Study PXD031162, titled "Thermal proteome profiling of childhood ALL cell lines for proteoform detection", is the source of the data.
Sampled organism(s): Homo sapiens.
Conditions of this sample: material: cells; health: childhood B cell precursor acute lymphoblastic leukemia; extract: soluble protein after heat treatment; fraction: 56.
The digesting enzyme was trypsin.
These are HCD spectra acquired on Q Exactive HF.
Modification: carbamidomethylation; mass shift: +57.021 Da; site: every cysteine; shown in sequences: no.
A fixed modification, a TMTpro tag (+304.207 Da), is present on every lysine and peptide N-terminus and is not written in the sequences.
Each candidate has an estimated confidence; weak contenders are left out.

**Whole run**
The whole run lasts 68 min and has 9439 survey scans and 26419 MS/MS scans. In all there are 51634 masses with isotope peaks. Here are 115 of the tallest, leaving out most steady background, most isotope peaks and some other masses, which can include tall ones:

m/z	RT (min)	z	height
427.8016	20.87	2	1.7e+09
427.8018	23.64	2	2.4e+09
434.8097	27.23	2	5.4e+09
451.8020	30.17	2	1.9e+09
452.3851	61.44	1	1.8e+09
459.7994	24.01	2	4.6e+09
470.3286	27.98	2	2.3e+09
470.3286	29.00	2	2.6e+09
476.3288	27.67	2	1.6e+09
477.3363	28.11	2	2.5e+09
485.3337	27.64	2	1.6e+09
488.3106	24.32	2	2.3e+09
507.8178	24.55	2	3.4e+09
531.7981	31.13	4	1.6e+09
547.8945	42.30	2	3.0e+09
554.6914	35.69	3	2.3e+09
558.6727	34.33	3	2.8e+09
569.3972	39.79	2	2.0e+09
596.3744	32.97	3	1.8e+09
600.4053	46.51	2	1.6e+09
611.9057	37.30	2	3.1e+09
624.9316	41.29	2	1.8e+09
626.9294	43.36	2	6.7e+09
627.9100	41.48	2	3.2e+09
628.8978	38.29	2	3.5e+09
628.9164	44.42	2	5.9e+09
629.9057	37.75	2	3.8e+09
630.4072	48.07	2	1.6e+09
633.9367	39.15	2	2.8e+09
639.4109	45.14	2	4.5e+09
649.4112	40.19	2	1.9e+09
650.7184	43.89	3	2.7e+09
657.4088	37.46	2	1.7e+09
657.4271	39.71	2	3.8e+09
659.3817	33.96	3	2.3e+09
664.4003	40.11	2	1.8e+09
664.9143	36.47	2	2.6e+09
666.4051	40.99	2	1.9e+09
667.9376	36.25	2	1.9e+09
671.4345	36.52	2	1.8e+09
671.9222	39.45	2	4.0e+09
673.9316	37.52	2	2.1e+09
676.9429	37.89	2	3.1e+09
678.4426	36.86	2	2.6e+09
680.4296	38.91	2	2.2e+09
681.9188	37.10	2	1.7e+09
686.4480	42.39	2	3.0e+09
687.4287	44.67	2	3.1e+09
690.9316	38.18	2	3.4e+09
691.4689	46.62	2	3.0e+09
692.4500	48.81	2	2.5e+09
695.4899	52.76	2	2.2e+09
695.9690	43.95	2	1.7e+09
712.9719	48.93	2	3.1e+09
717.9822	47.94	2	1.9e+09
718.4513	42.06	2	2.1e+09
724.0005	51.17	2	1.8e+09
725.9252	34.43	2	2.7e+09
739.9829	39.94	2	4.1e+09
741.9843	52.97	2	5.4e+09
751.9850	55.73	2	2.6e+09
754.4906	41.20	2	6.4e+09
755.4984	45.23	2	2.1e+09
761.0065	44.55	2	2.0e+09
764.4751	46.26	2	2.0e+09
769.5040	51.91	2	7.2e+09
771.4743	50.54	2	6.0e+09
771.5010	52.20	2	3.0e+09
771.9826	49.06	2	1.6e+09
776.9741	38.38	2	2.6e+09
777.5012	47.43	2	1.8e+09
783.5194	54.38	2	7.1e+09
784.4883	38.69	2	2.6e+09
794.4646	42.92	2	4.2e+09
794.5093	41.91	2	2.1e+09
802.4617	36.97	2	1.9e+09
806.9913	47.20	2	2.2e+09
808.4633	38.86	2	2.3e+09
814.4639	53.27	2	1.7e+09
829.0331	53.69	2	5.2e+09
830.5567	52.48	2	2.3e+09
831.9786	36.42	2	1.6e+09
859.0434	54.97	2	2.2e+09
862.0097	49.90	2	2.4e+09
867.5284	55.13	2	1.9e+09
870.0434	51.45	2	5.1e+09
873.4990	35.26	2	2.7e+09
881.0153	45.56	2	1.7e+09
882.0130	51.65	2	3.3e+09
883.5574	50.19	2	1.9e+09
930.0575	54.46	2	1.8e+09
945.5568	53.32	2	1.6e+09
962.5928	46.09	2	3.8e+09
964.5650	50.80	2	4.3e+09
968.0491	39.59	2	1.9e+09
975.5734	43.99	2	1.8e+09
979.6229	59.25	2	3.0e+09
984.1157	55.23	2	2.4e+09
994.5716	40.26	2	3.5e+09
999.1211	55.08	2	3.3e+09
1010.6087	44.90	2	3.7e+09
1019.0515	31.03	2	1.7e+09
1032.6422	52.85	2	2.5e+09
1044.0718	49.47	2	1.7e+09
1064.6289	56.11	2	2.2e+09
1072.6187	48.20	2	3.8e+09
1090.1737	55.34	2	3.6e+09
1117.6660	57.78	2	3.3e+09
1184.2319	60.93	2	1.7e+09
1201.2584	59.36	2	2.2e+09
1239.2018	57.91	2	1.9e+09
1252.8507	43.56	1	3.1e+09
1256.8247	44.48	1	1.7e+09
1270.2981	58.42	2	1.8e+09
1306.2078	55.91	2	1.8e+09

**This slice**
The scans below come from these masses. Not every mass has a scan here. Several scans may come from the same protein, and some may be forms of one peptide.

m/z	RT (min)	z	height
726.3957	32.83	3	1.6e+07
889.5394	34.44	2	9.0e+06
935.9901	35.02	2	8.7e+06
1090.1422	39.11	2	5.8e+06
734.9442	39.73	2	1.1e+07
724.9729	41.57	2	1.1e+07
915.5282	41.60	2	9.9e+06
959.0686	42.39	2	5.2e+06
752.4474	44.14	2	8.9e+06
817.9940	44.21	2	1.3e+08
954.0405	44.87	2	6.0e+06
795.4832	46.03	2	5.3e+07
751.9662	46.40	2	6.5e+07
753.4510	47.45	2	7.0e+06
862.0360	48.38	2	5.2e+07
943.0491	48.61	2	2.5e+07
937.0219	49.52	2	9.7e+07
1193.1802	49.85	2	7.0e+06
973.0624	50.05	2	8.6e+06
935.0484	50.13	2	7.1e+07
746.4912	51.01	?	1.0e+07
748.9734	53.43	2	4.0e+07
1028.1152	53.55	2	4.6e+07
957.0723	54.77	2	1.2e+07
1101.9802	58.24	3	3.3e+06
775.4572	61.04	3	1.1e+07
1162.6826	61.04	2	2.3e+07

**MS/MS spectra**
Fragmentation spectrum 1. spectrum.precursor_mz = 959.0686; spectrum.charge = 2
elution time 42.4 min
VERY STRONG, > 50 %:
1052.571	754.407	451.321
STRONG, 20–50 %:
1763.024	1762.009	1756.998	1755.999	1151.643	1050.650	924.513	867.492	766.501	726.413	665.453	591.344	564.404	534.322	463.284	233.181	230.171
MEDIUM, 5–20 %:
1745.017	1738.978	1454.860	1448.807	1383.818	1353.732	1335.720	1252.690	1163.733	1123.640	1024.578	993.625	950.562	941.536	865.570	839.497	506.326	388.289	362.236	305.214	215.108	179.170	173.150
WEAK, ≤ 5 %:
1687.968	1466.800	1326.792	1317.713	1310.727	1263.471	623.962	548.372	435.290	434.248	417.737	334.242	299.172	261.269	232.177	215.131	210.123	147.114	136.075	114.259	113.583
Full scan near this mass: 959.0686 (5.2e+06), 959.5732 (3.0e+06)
Call: GTAGYLGQVTTIK
Estimated probability: 99%
Close rivals: none
Fragment ions: 136.075 -> Y immonium | 299.172 -> LGQ internal | 305.214 -> whole tag | 334.242 -> a1 | 362.236 -> b1 | 435.290 -> a2 | 451.321 -> y1 | 463.284 -> b2 | 506.326 -> a3 | 534.322 -> b3 | 564.404 -> y2 | 591.344 -> b4 | 665.453 -> y3 | 726.413 -> a5 | 754.407 -> b5 | 766.501 -> y4 | 839.497 -> a6 | 865.570 -> y5 | 867.492 -> b6 | 924.513 -> b7 | 950.562 -> prec-NH3++ | 993.625 -> y6 | 1024.578 -> a8 | 1050.650 -> y7 | 1052.571 -> b8 | 1123.640 -> a9 | 1151.643 -> b9 | 1163.733 -> y8 | 1252.690 -> b10 | 1326.792 -> y9 | 1335.720 -> b11-H2O | 1353.732 -> b11 | 1383.818 -> y10 | 1448.807 -> b12-H2O | 1454.860 -> y11

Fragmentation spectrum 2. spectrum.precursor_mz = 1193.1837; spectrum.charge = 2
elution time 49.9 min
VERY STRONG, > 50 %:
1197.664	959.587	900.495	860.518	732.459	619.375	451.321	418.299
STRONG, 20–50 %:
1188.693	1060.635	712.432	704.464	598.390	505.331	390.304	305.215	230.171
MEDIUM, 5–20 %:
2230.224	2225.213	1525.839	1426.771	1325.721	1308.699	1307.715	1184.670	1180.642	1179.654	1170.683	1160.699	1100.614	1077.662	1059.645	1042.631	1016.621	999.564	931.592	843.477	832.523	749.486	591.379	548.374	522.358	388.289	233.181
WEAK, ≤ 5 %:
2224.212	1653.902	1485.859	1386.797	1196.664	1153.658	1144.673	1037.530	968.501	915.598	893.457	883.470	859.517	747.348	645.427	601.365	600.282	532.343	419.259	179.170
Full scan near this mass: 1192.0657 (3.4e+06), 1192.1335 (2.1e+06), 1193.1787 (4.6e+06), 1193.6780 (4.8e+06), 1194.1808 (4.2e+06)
Call: LSNLQVTQPTVGMNFK
Estimated probability: 99%
Close rivals: none
Fragment ions: 305.215 -> whole tag | 390.304 -> a1 | 418.299 -> b1 | 451.321 -> y1 | 505.331 -> b2 | 591.379 -> a3 | 598.390 -> y2 | 600.282 -> PTVGMN internal | 601.365 -> b3-H2O | 619.375 -> b3 | 704.464 -> a4 | 712.432 -> y3 | 732.459 -> b4 | 832.523 -> a5 | 843.477 -> y4 | 860.518 -> b5 | 883.470 -> y5-NH3 | 900.495 -> y5 | 931.592 -> a6 | 959.587 -> b6 | 999.564 -> y6 | 1042.631 -> b7-H2O | 1060.635 -> b7 | 1100.614 -> y7 | 1160.699 -> a8 | 1170.683 -> b8-H2O | 1179.654 -> y8-H2O | 1180.642 -> y8-NH3 | 1184.670 -> prec-NH3++ | 1188.693 -> b8 | 1197.664 -> y8 | 1307.715 -> y9-H2O | 1308.699 -> y9-NH3 | 1325.721 -> y9 | 1386.797 -> b10 | 1426.771 -> y10 | 1485.859 -> b11 | 1525.839 -> y11 | 1653.902 -> y12

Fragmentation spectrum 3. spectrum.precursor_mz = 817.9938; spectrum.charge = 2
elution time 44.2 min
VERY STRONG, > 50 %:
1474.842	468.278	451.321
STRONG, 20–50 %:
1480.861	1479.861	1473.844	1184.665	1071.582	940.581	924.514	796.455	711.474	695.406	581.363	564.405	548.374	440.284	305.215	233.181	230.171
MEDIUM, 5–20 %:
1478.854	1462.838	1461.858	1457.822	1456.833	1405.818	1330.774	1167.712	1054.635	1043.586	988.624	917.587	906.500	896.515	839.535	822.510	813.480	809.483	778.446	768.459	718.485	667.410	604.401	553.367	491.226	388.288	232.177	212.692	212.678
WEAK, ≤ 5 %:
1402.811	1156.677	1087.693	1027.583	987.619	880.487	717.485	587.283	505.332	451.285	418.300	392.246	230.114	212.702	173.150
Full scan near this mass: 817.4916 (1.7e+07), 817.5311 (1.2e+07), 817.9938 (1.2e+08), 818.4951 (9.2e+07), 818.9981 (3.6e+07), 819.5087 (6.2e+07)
Call: YLNTQFIK
Estimated probability: 99%
Close rivals: none
Fragment ions: 230.114 -> TQ internal | 305.215 -> whole tag | 440.284 -> a1 | 451.321 -> y1 | 468.278 -> b1 | 491.226 -> NTQF internal | 553.367 -> a2 | 564.405 -> y2 | 581.363 -> b2 | 667.410 -> a3 | 695.406 -> b3 | 711.474 -> y3 | 768.459 -> a4 | 778.446 -> b4-H2O | 796.455 -> b4 | 809.483 -> prec-NH3++ | 822.510 -> y4-NH3 | 839.535 -> y4 | 896.515 -> a5 | 906.500 -> b5-H2O | 924.514 -> b5 | 940.581 -> y5 | 1043.586 -> a6 | 1071.582 -> b6 | 1156.677 -> a7 | 1167.712 -> y7 | 1184.665 -> b7

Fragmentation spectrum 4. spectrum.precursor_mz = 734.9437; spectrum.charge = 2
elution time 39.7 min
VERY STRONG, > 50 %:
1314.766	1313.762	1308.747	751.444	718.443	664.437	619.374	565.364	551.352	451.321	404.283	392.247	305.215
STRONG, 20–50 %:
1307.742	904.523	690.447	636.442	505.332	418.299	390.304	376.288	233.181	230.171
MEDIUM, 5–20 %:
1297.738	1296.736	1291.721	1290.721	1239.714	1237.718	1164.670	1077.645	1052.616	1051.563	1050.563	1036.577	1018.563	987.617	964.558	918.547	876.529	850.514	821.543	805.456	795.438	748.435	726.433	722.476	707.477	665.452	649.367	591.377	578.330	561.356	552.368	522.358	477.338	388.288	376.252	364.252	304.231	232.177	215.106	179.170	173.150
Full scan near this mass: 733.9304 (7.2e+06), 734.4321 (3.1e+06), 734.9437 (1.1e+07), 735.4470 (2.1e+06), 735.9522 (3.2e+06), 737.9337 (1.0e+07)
Call: SLNVWNK
Estimated probability: 99%
Close rivals: none
Fragment ions: 305.215 -> whole tag | 364.252 -> a1 | 392.247 -> b1 | 451.321 -> y1 | 477.338 -> a2 | 505.332 -> b2 | 565.364 -> y2 | 591.377 -> a3 | 619.374 -> b3 | 690.447 -> a4 | 718.443 -> b4 | 726.433 -> prec-NH3++ | 751.444 -> y3 | 850.514 -> y4 | 876.529 -> a5 | 904.523 -> b5 | 964.558 -> y5 | 1018.563 -> b6 | 1077.645 -> y6

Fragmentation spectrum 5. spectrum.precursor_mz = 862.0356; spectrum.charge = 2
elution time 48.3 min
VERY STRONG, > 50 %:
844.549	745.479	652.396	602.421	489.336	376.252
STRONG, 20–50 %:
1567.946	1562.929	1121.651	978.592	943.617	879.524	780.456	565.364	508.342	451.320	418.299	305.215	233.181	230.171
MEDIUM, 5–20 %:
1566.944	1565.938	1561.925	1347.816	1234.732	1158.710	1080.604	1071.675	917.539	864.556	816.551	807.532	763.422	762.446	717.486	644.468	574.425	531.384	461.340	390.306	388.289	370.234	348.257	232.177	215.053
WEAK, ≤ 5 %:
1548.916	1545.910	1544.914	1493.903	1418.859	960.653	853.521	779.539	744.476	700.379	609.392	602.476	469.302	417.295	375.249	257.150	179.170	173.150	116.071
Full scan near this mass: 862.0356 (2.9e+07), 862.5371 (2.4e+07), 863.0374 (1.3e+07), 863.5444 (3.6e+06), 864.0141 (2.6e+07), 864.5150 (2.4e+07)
Call: ALLE[Methyl]VVQSGGK
Estimated probability: 90%
Close rivals: none
Fragment ions: 257.150 -> LE[Methyl] internal | 305.215 -> whole tag | 348.257 -> a1 | 370.234 -> LLE[Methyl] internal | 376.252 -> b1 | 451.320 -> y1 | 461.340 -> a2 | 469.302 -> LLE[Methyl]V internal | 489.336 -> b2 | 508.342 -> y2 | 565.364 -> y3 | 574.425 -> a3 | 602.421 -> b3 | 652.396 -> y4 | 717.486 -> a4 | 745.479 -> b4 | 762.446 -> y5-H2O | 763.422 -> y5-NH3 | 780.456 -> y5 | 816.551 -> a5 | 844.549 -> b5 | 853.521 -> prec-NH3++ | 879.524 -> y6 | 943.617 -> b6 | 978.592 -> y7 | 1071.675 -> b7 | 1121.651 -> y8 | 1158.710 -> b8 | 1234.732 -> y9 | 1347.816 -> y10

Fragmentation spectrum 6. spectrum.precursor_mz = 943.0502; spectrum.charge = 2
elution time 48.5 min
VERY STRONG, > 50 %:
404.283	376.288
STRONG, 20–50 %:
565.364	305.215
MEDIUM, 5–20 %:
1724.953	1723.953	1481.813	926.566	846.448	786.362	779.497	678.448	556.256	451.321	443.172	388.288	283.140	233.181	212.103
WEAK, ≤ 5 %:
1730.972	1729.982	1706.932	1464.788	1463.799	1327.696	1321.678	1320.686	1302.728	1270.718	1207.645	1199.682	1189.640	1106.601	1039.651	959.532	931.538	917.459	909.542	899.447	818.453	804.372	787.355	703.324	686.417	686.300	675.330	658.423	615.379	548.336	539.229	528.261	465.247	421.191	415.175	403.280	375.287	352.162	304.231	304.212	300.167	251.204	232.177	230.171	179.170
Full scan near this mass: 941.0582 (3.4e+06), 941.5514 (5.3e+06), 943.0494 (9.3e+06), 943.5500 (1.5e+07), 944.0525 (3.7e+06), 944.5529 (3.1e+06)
Call: VPNACLFTINK
Estimated probability: 99%
Close rivals: none
Fragment ions: 212.103 -> PN internal | 283.140 -> PNA internal | 305.215 -> whole tag | 376.288 -> a1 | 404.283 -> b1 | 421.191 -> CLF internal | 443.172 -> PNAC internal | 451.321 -> y1 | 548.336 -> y2-NH3 | 556.256 -> PNACL internal | 565.364 -> y2 | 615.379 -> b3 | 658.423 -> a4 | 678.448 -> y3 | 686.417 -> b4 | 703.324 -> PNACLF internal | 779.497 -> y4 | 818.453 -> a5 | 846.448 -> b5 | 909.542 -> y5-NH3 | 926.566 -> y5 | 931.538 -> a6 | 959.532 -> b6 | 1039.651 -> y6 | 1106.601 -> b7 | 1189.640 -> b8-H2O | 1199.682 -> y7 | 1207.645 -> b8 | 1270.718 -> y8 | 1302.728 -> b9-H2O | 1463.799 -> y10-H2O | 1464.788 -> y10-NH3 | 1481.813 -> y10

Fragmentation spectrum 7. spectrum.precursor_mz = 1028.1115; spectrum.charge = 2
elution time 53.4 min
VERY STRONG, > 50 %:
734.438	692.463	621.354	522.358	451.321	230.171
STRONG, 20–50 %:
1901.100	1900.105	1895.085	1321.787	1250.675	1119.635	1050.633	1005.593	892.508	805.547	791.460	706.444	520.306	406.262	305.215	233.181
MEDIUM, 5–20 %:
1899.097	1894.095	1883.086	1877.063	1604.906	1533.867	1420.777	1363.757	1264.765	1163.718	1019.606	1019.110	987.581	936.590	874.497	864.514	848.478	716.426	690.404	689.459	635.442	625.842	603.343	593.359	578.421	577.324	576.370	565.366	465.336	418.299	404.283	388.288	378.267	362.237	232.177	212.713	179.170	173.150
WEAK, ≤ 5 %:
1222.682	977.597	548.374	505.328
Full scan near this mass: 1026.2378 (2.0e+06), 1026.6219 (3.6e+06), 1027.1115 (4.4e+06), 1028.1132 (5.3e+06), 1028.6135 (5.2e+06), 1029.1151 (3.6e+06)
Call: TNTIGTLNMLGLAK
Estimated probability: 99%
Close rivals: none
Fragment ions: 305.215 -> whole tag | 378.267 -> a1 | 406.262 -> b1 | 451.321 -> y1 | 505.328 -> y2-NH3 | 520.306 -> b2 | 522.358 -> y2 | 593.359 -> a3 | 603.343 -> b3-H2O | 621.354 -> b3 | 635.442 -> y3 | 692.463 -> y4 | 706.444 -> a4 | 716.426 -> b4-H2O | 734.438 -> b4 | 791.460 -> b5 | 805.547 -> y5 | 864.514 -> a6 | 874.497 -> b6-H2O | 892.508 -> b6 | 936.590 -> y6 | 977.597 -> a7 | 987.581 -> b7-H2O | 1005.593 -> b7 | 1019.110 -> prec-H2O++ | 1019.606 -> prec-NH3++ | 1050.633 -> y7 | 1119.635 -> b8 | 1163.718 -> y8 | 1222.682 -> a9 | 1250.675 -> b9 | 1264.765 -> y9 | 1321.787 -> y10 | 1363.757 -> b10 | 1420.777 -> b11 | 1533.867 -> b12 | 1604.906 -> b13

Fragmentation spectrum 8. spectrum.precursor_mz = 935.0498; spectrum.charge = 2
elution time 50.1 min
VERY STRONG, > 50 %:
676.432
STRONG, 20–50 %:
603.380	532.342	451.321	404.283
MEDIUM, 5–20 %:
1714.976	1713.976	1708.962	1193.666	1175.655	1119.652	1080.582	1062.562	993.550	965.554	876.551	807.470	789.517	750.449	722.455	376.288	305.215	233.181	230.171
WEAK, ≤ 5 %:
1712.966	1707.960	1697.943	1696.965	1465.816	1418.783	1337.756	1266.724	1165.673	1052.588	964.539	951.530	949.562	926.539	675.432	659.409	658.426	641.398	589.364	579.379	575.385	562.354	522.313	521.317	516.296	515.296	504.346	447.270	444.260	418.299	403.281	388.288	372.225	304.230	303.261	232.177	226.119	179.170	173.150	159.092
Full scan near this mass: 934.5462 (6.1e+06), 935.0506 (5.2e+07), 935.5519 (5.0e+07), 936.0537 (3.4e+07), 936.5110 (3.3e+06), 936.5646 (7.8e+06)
Call: VQAFGWSLPQK
Estimated probability: 99%
Close rivals: none
Fragment ions: 159.092 -> W immonium | 226.119 -> PQ internal | 305.215 -> whole tag | 376.288 -> a1 | 404.283 -> b1 | 451.321 -> y1 | 504.346 -> a2 | 532.342 -> b2 | 562.354 -> y2-NH3 | 575.385 -> a3 | 579.379 -> y2 | 603.380 -> b3 | 658.426 -> y3-H2O | 659.409 -> y3-NH3 | 676.432 -> y3 | 722.455 -> a4 | 750.449 -> b4 | 789.517 -> y4 | 807.470 -> b5 | 876.551 -> y5 | 926.539 -> prec-NH3++ | 965.554 -> a6 | 993.550 -> b6 | 1052.588 -> a7 | 1062.562 -> b7-H2O | 1080.582 -> b7 | 1119.652 -> y7 | 1165.673 -> a8 | 1175.655 -> b8-H2O | 1193.666 -> b8 | 1266.724 -> y8 | 1337.756 -> y9 | 1418.783 -> b10 | 1465.816 -> y10

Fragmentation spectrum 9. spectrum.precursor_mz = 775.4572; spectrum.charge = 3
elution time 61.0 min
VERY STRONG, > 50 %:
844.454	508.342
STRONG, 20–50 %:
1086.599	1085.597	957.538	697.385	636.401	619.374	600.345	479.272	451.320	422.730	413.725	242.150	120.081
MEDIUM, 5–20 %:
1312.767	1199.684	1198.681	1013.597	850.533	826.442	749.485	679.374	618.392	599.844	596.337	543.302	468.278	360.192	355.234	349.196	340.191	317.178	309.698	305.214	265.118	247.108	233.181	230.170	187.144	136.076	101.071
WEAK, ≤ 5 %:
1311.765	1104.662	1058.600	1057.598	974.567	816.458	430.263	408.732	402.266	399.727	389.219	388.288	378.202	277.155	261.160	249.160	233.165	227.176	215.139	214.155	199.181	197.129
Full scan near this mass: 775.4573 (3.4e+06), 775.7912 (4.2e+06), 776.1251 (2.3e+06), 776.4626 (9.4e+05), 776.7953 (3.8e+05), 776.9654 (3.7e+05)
Call: YQTFLQLLYTLQGK
Estimated probability: 99%
Close rivals: none
Fragment ions: 101.071 -> Q immonium | 120.081 -> F immonium | 136.076 -> Y immonium | 187.144 -> TL-CO internal | 197.129 -> TL-H2O internal | 199.181 -> LL-CO internal | 214.155 -> LQ-CO internal | 215.139 -> TL internal | 227.176 -> LL internal | 233.165 -> FL-CO internal | 242.150 -> LQ internal | 247.108 -> YT-H2O internal | 249.160 -> LY-CO internal | 261.160 -> FL internal | 265.118 -> YT internal | 277.155 -> LY internal | 305.214 -> whole tag | 355.234 -> LQL internal | 360.192 -> LYT-H2O internal | 378.202 -> LYT internal | 389.219 -> FLQ internal | 451.320 -> y1 | 468.278 -> b1 | 508.342 -> y2 | 596.337 -> b2 | 618.392 -> y3-H2O | 619.374 -> y3-NH3 | 636.401 -> y3 | 679.374 -> b3-H2O | 697.385 -> b3 | 749.485 -> y4 | 816.458 -> a4 | 826.442 -> b4-H2O | 844.454 -> b4 | 850.533 -> y5 | 957.538 -> b5 | 1013.597 -> y6 | 1057.598 -> a6 | 1058.600 -> a6 M+1 | 1085.597 -> b6 | 1086.599 -> b6 M+1 | 1198.681 -> b7 | 1199.684 -> b7 M+1 | 1311.765 -> b8 | 1312.767 -> b8 M+1

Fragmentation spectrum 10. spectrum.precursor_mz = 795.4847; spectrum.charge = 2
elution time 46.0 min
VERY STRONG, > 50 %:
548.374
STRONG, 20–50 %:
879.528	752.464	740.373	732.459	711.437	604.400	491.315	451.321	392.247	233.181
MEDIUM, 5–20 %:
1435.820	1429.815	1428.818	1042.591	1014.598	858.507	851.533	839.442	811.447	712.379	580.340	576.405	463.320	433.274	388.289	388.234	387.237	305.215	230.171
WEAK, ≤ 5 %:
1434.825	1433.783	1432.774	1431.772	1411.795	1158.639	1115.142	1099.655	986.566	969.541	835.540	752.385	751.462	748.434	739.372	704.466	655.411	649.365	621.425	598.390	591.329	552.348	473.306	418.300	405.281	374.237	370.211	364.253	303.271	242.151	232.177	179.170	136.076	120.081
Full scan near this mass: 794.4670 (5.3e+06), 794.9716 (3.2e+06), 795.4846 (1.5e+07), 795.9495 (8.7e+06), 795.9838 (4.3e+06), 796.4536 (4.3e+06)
Call: SVLQFYPK
Estimated probability: 99%
Close rivals: none
Fragment ions: 120.081 -> F immonium | 136.076 -> Y immonium | 242.151 -> LQ internal | 305.215 -> whole tag | 364.253 -> a1 | 392.247 -> b1 | 451.321 -> y1 | 463.320 -> a2 | 473.306 -> b2-H2O | 491.315 -> b2 | 548.374 -> y2 | 576.405 -> a3 | 604.400 -> b3 | 704.466 -> a4 | 711.437 -> y3 | 732.459 -> b4 | 851.533 -> a5 | 858.507 -> y4 | 879.528 -> b5 | 969.541 -> y5-NH3 | 986.566 -> y5 | 1014.598 -> a6 | 1042.591 -> b6 | 1099.655 -> y6

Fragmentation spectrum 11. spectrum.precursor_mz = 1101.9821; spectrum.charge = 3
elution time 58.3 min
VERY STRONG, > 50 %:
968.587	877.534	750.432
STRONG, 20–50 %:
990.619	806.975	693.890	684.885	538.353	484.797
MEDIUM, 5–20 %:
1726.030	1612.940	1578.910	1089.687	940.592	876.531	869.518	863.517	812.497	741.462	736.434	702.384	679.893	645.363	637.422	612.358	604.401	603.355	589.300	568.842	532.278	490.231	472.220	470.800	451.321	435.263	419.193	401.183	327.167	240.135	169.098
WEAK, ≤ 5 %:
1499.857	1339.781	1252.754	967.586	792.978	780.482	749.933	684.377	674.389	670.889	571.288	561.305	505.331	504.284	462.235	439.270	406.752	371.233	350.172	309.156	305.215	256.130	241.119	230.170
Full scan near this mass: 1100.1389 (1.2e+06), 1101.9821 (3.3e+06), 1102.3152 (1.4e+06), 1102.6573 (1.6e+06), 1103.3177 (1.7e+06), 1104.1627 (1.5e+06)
Call: SLVHAGVPASYLLIPAASYVLPE[Methyl]VSK
Estimated probability: 90%
Close rivals: none
Fragment ions: 169.098 -> PA internal | 240.135 -> PAA internal | 241.119 -> PE[Methyl] internal | 256.130 -> PAS internal | 305.215 -> whole tag | 327.167 -> PAAS internal | 350.172 -> SYV internal | 371.233 -> b4++ | 406.752 -> b5++ | 419.193 -> PASY internal | 435.263 -> b6++ | 439.270 -> y5++ | 451.321 -> y1 | 484.797 -> b7++ | 490.231 -> PAASY internal | 505.331 -> b2 | 532.278 -> PASYL internal | 538.353 -> y2 | 568.842 -> b9++ | 589.300 -> PAASYV internal | 603.355 -> b10-H2O++ | 604.401 -> b3 | 612.358 -> b10++ | 637.422 -> y3 | 645.363 -> PASYLL internal | 684.885 -> b11-H2O++ | 693.890 -> b11++ | 741.462 -> b4 | 750.432 -> b12++ | 780.482 -> y4 | 806.975 -> b13++ | 812.497 -> b5 | 863.517 -> b14++ | 869.518 -> b6 | 877.534 -> y5 | 940.592 -> a7 | 968.587 -> b7 | 990.619 -> y6 | 1089.687 -> y7 | 1252.754 -> y8 | 1339.781 -> y9 | 1499.857 -> b12 | 1578.910 -> y12 | 1612.940 -> b13 | 1726.030 -> b14

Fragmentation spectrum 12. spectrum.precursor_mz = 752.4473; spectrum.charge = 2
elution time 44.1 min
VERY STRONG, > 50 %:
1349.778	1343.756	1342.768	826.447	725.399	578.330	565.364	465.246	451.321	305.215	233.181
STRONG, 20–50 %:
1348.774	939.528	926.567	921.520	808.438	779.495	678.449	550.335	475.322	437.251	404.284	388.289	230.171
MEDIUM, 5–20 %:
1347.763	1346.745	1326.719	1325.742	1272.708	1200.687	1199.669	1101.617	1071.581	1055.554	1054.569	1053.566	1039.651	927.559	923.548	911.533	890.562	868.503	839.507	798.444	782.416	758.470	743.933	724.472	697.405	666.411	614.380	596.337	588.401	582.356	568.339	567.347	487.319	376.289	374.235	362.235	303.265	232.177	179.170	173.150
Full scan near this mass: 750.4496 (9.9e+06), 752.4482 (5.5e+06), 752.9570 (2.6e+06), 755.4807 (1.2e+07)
Against scan 6, this peptide measures about 381.21 Da lighter. Shared peaks include that scan's y1, y2, y3, y4, y5 and y6. Moved by the same mass: that scan's b5 to 465.246 (b1 here), b6 to 578.330 (b2 here), b7 to 725.399 (b3 here), b8 to 826.447 (b4 here).
Call: CLFTINK
Estimated probability: 99%
Close rivals: none
Fragment ions: 305.215 -> whole tag | 437.251 -> a1 | 451.321 -> y1 | 465.246 -> b1 | 550.335 -> a2 | 565.364 -> y2 | 578.330 -> b2 | 678.449 -> y3 | 697.405 -> a3 | 725.399 -> b3 | 743.933 -> prec-NH3++ | 779.495 -> y4 | 808.438 -> b4-H2O | 826.447 -> b4 | 911.533 -> a5 | 921.520 -> b5-H2O | 926.567 -> y5 | 939.528 -> b5 | 1039.651 -> y6 | 1053.566 -> b6 | 1054.569 -> b6 M+1

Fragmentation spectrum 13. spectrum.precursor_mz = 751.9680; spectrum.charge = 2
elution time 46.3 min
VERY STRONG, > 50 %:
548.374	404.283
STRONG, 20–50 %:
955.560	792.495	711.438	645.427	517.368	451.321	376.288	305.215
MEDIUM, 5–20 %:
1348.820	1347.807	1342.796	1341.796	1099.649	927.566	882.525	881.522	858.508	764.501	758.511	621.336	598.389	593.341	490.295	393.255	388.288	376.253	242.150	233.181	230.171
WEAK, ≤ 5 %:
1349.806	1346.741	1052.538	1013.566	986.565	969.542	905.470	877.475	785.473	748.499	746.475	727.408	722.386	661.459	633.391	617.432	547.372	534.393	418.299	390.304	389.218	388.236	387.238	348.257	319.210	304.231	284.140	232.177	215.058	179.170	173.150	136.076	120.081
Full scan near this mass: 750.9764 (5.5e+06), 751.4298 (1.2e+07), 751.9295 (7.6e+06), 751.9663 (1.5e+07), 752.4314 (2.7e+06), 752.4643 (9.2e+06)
Against scan 10, this peptide measures about 87.03 Da lighter. Recurring here: that scan's y1, y2, y3, y4, y5 and y6. Moved by the same mass: scan 10's b2 to 404.283 (b1 here), b3 to 517.368 (b2 here), b4 to 645.427 (b3 here), b5 to 792.495 (b4 here), b6 to 955.560 (b5 here).
Call: VLQFYPK
Estimated probability: 99%
Close rivals: none
Fragment ions: 120.081 -> F immonium | 136.076 -> Y immonium | 242.150 -> LQ internal | 305.215 -> whole tag | 376.288 -> a1 | 389.218 -> LQF internal | 404.283 -> b1 | 451.321 -> y1 | 517.368 -> b2 | 548.374 -> y2 | 617.432 -> a3 | 645.427 -> b3 | 711.438 -> y3 | 764.501 -> a4 | 792.495 -> b4 | 858.508 -> y4 | 927.566 -> a5 | 955.560 -> b5 | 969.542 -> y5-NH3 | 986.565 -> y5 | 1099.649 -> y6

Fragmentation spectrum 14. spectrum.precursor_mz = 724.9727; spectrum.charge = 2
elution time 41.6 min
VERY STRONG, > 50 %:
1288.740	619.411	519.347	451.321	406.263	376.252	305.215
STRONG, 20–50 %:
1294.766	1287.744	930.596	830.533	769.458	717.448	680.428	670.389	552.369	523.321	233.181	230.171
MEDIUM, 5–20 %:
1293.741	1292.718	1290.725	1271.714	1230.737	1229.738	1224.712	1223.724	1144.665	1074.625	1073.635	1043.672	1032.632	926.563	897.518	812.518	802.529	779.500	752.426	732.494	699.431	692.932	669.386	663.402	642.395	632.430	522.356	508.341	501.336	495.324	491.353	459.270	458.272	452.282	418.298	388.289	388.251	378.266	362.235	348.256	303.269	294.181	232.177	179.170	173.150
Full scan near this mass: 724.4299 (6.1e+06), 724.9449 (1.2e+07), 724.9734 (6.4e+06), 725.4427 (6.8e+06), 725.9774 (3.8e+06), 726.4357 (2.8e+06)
Call: TLPTLPAK
Estimated probability: 99%
Close rivals: none
Fragment ions: 305.215 -> whole tag | 378.266 -> a1 | 406.263 -> b1 | 451.321 -> y1 | 491.353 -> a2 | 501.336 -> b2-H2O | 519.347 -> b2 | 522.356 -> y2 | 619.411 -> y3 | 699.431 -> b4-H2O | 717.448 -> b4 | 732.494 -> y4 | 812.518 -> b5-H2O | 830.533 -> b5 | 930.596 -> y6 | 1043.672 -> y7

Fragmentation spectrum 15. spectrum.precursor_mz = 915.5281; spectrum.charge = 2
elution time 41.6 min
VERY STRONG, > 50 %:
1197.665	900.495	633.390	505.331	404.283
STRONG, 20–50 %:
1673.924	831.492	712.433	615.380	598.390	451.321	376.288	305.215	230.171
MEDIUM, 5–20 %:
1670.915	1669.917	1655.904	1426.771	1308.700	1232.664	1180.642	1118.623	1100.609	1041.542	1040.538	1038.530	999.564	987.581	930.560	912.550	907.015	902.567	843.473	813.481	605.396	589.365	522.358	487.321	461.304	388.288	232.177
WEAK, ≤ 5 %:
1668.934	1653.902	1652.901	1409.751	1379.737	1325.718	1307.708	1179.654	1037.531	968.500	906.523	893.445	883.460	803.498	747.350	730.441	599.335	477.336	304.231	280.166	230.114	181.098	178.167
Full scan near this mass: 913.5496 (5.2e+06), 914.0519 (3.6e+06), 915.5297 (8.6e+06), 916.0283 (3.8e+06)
Against scan 2, this peptide measures about 555.31 Da lighter. The peaks in common include that scan's y3, y4, y5, y6, y7, y8, y9 and y10. Shifted by that mass: that scan's b6 to 404.283 (b1 here), b7 to 505.331 (b2 here), b8 to 633.390 (b3 here), b10 to 831.492 (b5 here), b11 to 930.560 (b6 here).
Call: VTQPTVGMNFK
Estimated probability: 99%
Close rivals: none
Fragment ions: 230.114 -> TQ internal | 305.215 -> whole tag | 376.288 -> a1 | 404.283 -> b1 | 451.321 -> y1 | 477.336 -> a2 | 487.321 -> b2-H2O | 505.331 -> b2 | 598.390 -> y2 | 599.335 -> y8++ | 605.396 -> a3 | 615.380 -> b3-H2O | 633.390 -> b3 | 712.433 -> y3 | 730.441 -> b4 | 803.498 -> a5 | 813.481 -> b5-H2O | 831.492 -> b5 | 843.473 -> y4 | 883.460 -> y5-NH3 | 900.495 -> y5 | 902.567 -> a6 | 906.523 -> prec-H2O++ | 907.015 -> prec-NH3++ | 912.550 -> b6-H2O | 930.560 -> b6 | 987.581 -> b7 | 999.564 -> y6 | 1100.609 -> y7 | 1118.623 -> b8 | 1179.654 -> y8-H2O | 1180.642 -> y8-NH3 | 1197.665 -> y8 | 1232.664 -> b9 | 1307.708 -> y9-H2O | 1308.700 -> y9-NH3 | 1325.718 -> y9 | 1379.737 -> b10 | 1409.751 -> y10-NH3 | 1426.771 -> y10

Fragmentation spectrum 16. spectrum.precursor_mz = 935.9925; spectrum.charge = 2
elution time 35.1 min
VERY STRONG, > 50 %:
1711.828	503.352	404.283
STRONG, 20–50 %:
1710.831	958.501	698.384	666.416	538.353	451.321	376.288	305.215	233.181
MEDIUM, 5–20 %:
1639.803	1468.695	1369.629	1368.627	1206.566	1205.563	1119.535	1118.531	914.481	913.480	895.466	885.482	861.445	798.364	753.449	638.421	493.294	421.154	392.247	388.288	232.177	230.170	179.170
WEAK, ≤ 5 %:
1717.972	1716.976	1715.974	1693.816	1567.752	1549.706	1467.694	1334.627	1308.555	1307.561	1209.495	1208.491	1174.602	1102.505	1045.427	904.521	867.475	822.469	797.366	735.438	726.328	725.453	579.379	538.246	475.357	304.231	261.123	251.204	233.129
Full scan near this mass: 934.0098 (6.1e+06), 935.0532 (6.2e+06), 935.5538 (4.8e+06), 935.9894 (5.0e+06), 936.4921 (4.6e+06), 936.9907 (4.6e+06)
Call: VVYSCPYCSK
Estimated probability: 99%
Close rivals: none
Fragment ions: 233.129 -> PY-CO internal | 261.123 -> PY internal | 305.215 -> whole tag | 376.288 -> a1 | 404.283 -> b1 | 421.154 -> CPY internal | 451.321 -> y1 | 475.357 -> a2 | 503.352 -> b2 | 538.353 -> y2 | 638.421 -> a3 | 666.416 -> b3 | 698.384 -> y3 | 725.453 -> a4 | 735.438 -> b4-H2O | 753.449 -> b4 | 861.445 -> y4 | 885.482 -> a5 | 895.466 -> b5-H2O | 913.480 -> b5 | 914.481 -> b5 M+1 | 958.501 -> y5 | 1118.531 -> y6 | 1205.563 -> y7 | 1368.627 -> y8 | 1467.694 -> y9

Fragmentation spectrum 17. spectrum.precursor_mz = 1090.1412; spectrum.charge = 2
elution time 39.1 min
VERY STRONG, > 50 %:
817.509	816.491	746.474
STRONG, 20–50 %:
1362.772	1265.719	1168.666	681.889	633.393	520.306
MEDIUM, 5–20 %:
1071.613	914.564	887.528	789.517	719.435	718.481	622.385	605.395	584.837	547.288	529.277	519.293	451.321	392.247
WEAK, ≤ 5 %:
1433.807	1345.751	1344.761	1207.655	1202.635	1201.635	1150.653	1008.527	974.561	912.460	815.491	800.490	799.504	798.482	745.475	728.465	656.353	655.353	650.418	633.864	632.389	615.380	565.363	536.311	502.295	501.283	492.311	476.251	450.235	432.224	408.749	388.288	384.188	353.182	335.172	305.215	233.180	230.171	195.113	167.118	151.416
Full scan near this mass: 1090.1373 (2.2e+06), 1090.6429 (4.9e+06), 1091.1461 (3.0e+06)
Call: SQLLAPPPPSAPPGNK
Estimated probability: 99%
Close rivals: none
Fragment ions: 167.118 -> PP-CO internal | 195.113 -> PP internal | 305.215 -> whole tag | 353.182 -> PPSA internal | 392.247 -> b1 | 450.235 -> PPPSA internal | 451.321 -> y1 | 476.251 -> PPPPS internal | 492.311 -> a2 | 502.295 -> b2-H2O | 520.306 -> b2 | 536.311 -> y8++ | 547.288 -> PPPPSA internal | 565.363 -> y2 | 584.837 -> y9++ | 605.395 -> a3 | 615.380 -> b3-H2O | 622.385 -> y3 | 633.393 -> b3 | 681.889 -> y11++ | 718.481 -> a4 | 719.435 -> y4 | 728.465 -> b4-H2O | 746.474 -> b4 | 789.517 -> a5 | 799.504 -> b5-H2O | 800.490 -> b5-NH3 | 816.491 -> y5 | 817.509 -> b5 | 887.528 -> y6 | 914.564 -> b6 | 974.561 -> y7 | 1071.613 -> y8 | 1150.653 -> y9-H2O | 1168.666 -> y9 | 1265.719 -> y10 | 1344.761 -> y11-H2O | 1345.751 -> y11-NH3 | 1362.772 -> y11 | 1433.807 -> y12

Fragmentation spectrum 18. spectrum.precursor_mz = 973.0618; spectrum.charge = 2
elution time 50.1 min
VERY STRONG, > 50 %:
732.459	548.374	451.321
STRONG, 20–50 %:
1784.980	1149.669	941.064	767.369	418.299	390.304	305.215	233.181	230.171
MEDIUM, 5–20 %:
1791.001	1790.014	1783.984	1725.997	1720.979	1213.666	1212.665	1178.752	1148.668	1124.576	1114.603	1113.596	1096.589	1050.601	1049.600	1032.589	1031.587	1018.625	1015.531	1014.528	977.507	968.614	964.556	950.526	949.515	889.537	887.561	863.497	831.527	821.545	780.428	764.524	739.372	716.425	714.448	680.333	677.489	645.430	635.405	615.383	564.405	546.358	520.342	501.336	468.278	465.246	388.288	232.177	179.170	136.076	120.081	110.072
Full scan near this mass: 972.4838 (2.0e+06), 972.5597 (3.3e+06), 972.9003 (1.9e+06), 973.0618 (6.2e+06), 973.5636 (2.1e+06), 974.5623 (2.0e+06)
Call: CTNSPIFGSILK
Estimated probability: 99%
Close rivals: none
Fragment ions: 120.081 -> F immonium | 305.215 -> whole tag | 451.321 -> y1 | 465.246 -> b1 | 564.405 -> y2 | 677.489 -> y3 | 680.333 -> b3 | 739.372 -> a4 | 764.524 -> y4 | 767.369 -> b4 | 821.545 -> y5 | 949.515 -> a6 | 968.614 -> y6 | 977.507 -> b6 | 1124.576 -> b7 | 1178.752 -> y8
Probable second peptide in the scan: IM[Oxidation]NTFSVVPSPK (2+, m/z 972.56): 548.374 -> y2 | 635.405 -> y3 | 732.459 -> y4 | 780.428 -> b4 | 831.527 -> y5 | 1014.528 -> b6 | 1113.596 -> b7 | 1212.665 -> b8

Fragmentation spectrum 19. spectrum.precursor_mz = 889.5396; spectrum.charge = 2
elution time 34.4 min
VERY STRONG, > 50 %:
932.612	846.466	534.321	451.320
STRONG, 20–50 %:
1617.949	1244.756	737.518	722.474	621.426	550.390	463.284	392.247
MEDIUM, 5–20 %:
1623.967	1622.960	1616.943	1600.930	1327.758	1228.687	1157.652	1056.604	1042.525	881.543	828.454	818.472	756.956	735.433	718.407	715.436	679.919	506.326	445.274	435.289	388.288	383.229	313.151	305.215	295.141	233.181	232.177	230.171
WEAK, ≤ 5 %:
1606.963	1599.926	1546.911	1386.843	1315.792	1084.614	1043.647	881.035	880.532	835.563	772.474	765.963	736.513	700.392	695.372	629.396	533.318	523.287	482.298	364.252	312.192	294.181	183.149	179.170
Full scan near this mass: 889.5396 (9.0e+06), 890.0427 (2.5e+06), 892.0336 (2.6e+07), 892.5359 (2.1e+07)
Call: SAAPSQPITAVK
Estimated probability: 99%
Close rivals: none
Fragment ions: 294.181 -> PIT-H2O internal | 295.141 -> PSQ-H2O internal | 305.215 -> whole tag | 312.192 -> PIT internal | 313.151 -> PSQ internal | 364.252 -> a1 | 383.229 -> PITA internal | 392.247 -> b1 | 435.289 -> a2 | 445.274 -> b2-H2O | 451.320 -> y1 | 463.284 -> b2 | 482.298 -> PITAV internal | 506.326 -> a3 | 523.287 -> PSQPI internal | 534.321 -> b3 | 550.390 -> y2 | 621.426 -> y3 | 700.392 -> b5-H2O | 718.407 -> b5 | 722.474 -> y4 | 818.472 -> a6 | 828.454 -> b6-H2O | 835.563 -> y5 | 846.466 -> b6 | 880.532 -> prec-H2O++ | 881.035 -> prec-H2O++ M+1 | 881.543 -> prec-H2O++ M+2 | 932.612 -> y6 | 1043.647 -> y7-NH3 | 1056.604 -> b8 | 1157.652 -> b9 | 1228.687 -> b10 | 1244.756 -> y9 | 1315.792 -> y10 | 1327.758 -> b11

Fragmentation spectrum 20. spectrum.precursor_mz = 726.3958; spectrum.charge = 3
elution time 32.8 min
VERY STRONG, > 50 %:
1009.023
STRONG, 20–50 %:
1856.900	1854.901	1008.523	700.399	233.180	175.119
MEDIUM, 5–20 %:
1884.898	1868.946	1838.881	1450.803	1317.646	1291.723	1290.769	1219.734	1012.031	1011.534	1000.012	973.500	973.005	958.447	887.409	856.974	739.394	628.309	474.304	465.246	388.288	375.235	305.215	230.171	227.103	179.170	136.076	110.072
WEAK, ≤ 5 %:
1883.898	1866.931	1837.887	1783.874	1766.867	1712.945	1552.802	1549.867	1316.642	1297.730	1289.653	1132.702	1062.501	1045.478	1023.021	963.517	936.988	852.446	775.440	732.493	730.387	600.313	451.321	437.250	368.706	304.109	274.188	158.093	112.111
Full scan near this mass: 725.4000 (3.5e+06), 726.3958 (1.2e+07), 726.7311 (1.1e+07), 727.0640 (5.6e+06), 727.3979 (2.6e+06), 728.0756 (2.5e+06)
Call: CYVCASKPEVTVR
Estimated probability: 99%
Close rivals: none
Fragment ions: 136.076 -> Y immonium | 158.093 -> y1-NH3 | 175.119 -> y1 | 274.188 -> y2 | 305.215 -> whole tag | 375.235 -> y3 | 437.250 -> a1 | 465.246 -> b1 | 474.304 -> y4 | 600.313 -> a2 | 628.309 -> b2 | 700.399 -> y6 | 730.387 -> b7-H2O++ | 739.394 -> b7++ | 775.440 -> y11++ | 852.446 -> b9++ | 856.974 -> y12++ | 887.409 -> b4 | 958.447 -> b5 | 1045.478 -> b6 | 1132.702 -> y7 | 1219.734 -> y8 | 1290.769 -> y9 | 1450.803 -> y10 | 1549.867 -> y11 | 1712.945 -> y12

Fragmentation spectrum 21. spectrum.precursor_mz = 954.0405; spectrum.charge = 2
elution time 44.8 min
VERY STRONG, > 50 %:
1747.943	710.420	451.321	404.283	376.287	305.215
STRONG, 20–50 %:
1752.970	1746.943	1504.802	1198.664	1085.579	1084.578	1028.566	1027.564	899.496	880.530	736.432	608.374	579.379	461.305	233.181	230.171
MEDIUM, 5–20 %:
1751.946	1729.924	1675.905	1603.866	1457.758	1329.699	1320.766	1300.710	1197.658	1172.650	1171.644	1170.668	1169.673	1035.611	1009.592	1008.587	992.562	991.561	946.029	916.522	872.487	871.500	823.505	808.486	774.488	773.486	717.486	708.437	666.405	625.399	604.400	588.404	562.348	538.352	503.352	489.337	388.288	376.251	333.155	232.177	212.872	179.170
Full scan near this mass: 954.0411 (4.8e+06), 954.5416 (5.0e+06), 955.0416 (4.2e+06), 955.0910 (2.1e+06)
Call: VGFQYQGIMQK
Estimated probability: 99%
Close rivals: none
Fragment ions: 305.215 -> whole tag | 333.155 -> GFQ internal | 376.287 -> a1 | 404.283 -> b1 | 451.321 -> y1 | 461.305 -> b2 | 562.348 -> y2-NH3 | 579.379 -> y2 | 608.374 -> b3 | 708.437 -> a4 | 710.420 -> y3 | 736.432 -> b4 | 823.505 -> y4 | 871.500 -> a5 | 880.530 -> y5 | 899.496 -> b5 | 991.561 -> y6-NH3 | 992.562 -> y6-NH3 M+1 | 1008.587 -> y6 | 1027.564 -> b6 | 1028.566 -> b6 M+1 | 1084.578 -> b7 | 1085.579 -> b7 M+1 | 1169.673 -> a8 | 1171.644 -> y7 | 1172.650 -> y7 M+1 | 1197.658 -> b8

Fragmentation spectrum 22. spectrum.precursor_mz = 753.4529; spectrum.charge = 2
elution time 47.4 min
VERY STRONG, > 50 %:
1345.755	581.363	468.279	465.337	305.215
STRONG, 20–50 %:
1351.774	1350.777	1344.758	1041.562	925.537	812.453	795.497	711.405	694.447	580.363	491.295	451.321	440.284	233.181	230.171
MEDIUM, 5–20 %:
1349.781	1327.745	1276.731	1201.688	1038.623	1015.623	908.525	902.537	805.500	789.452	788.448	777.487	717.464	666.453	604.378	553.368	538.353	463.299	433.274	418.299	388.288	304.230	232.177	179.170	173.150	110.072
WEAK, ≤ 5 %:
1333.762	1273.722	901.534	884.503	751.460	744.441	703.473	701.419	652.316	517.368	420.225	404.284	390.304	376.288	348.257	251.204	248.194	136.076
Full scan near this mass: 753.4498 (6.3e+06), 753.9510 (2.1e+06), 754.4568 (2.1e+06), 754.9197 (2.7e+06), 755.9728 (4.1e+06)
Call: no confident match

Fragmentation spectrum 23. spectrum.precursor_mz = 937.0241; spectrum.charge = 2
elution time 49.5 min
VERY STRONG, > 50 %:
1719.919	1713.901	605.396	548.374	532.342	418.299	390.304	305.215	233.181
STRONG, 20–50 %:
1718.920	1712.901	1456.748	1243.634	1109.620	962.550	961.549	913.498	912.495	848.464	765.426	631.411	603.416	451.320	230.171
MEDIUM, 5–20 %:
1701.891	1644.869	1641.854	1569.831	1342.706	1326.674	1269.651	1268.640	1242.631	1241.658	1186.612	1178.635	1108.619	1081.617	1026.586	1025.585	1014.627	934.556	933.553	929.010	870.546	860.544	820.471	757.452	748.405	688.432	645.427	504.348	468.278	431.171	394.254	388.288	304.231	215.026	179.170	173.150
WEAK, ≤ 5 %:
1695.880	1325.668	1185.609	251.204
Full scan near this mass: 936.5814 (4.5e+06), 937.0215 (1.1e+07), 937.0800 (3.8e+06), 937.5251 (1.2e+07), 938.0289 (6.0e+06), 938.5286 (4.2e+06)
Call: INVGCIFCGPK
Estimated probability: 99%
Close rivals: none
Fragment ions: 305.215 -> whole tag | 390.304 -> a1 | 418.299 -> b1 | 431.171 -> NVGC internal | 451.320 -> y1 | 504.348 -> a2 | 532.342 -> b2 | 548.374 -> y2 | 603.416 -> a3 | 605.396 -> y3 | 631.411 -> b3 | 688.432 -> b4 | 748.405 -> y4-NH3 | 765.426 -> y4 | 820.471 -> a5 | 848.464 -> b5 | 912.495 -> y5 | 913.498 -> y5 M+1 | 933.553 -> a6 | 961.549 -> b6 | 962.550 -> b6 M+1 | 1025.585 -> y6 | 1026.586 -> y6 M+1 | 1108.619 -> b7 | 1185.609 -> y7 | 1242.631 -> y8 | 1268.640 -> b8 | 1325.668 -> b9

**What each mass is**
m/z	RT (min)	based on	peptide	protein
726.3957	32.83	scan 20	CYVCASKPEVTVR	UBA2
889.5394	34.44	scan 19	SAAPSQPITAVK	YLPM1
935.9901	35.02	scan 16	VVYSCPYCSK	ZNF423
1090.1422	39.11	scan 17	SQLLAPPPPSAPPGNK	YLPM1
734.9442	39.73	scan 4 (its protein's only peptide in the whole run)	SLNVWNK	C2orf69 (rests on one peptide)
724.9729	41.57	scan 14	TLPTLPAK	NCF4
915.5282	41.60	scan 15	VTQPTVGMNFK	RPS17
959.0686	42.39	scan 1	GTAGYLGQVTTIK	UBA2
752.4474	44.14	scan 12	CLFTINK	POLR2J3 (or a close relative)
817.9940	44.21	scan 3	YLNTQFIK	CUL2
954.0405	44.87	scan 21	VGFQYQGIMQK	YLPM1
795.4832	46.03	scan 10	SVLQFYPK	UBA2
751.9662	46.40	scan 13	VLQFYPK	UBA2
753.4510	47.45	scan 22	not assigned	-
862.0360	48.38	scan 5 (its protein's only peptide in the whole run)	ALLE[Methyl]VVQSGGK	PSMA7 (or a close relative) (rests on one peptide)
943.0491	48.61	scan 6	VPNACLFTINK	POLR2J3 (or a close relative)
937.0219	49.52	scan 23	INVGCIFCGPK	HBS1L
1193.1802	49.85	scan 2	LSNLQVTQPTVGMNFK	RPS17
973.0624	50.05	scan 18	CTNSPIFGSILK	ZNF423
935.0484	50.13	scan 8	VQAFGWSLPQK	SPAG9
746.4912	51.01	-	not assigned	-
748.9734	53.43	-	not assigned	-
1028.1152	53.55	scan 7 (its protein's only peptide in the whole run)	TNTIGTLNMLGLAK	UXS1 (rests on one peptide)
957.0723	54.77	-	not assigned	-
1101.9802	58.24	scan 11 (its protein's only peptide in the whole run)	SLVHAGVPASYLLIPAASYVLPE[Methyl]VSK	EIF2B4 (rests on one peptide)
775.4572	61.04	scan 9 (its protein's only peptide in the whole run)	YQTFLQLLYTLQGK	ZWINT (rests on one peptide)
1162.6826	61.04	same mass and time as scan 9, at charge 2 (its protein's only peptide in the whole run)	YQTFLQLLYTLQGK	ZWINT (rests on one peptide)

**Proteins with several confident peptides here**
- Scans 1, 10, 13 and 20: 4 peptides of SUMO-activating enzyme subunit 2 (UBA2, Q9UBT2). These scans cover residues 79-86, 140-152 and 441-453 of its 640 residues.
- Scans 2 and 15: 2 peptides of Small ribosomal subunit protein eS17 (RPS17, P08708). These scans cover residues 114-129 of its 135 residues.
- Scans 6 and 12: 2 peptides of DNA-directed RNA polymerase II subunit RPB11-b2 (POLR2J3, Q9H1A7). These scans cover residues 26-36 of its 115 residues. Each could also come from a close relative.
- Scans 16 and 18: 2 peptides of Zinc finger protein 423 (ZNF423, Q2M1K9). These scans cover residues 407-416 and 568-579 of its 1284 residues.
- Scans 17, 19 and 21: 3 peptides of YLP motif-containing protein 1 (YLPM1, P49750). These scans cover residues 242-257, 398-408 and 724-735 of its 2146 residues.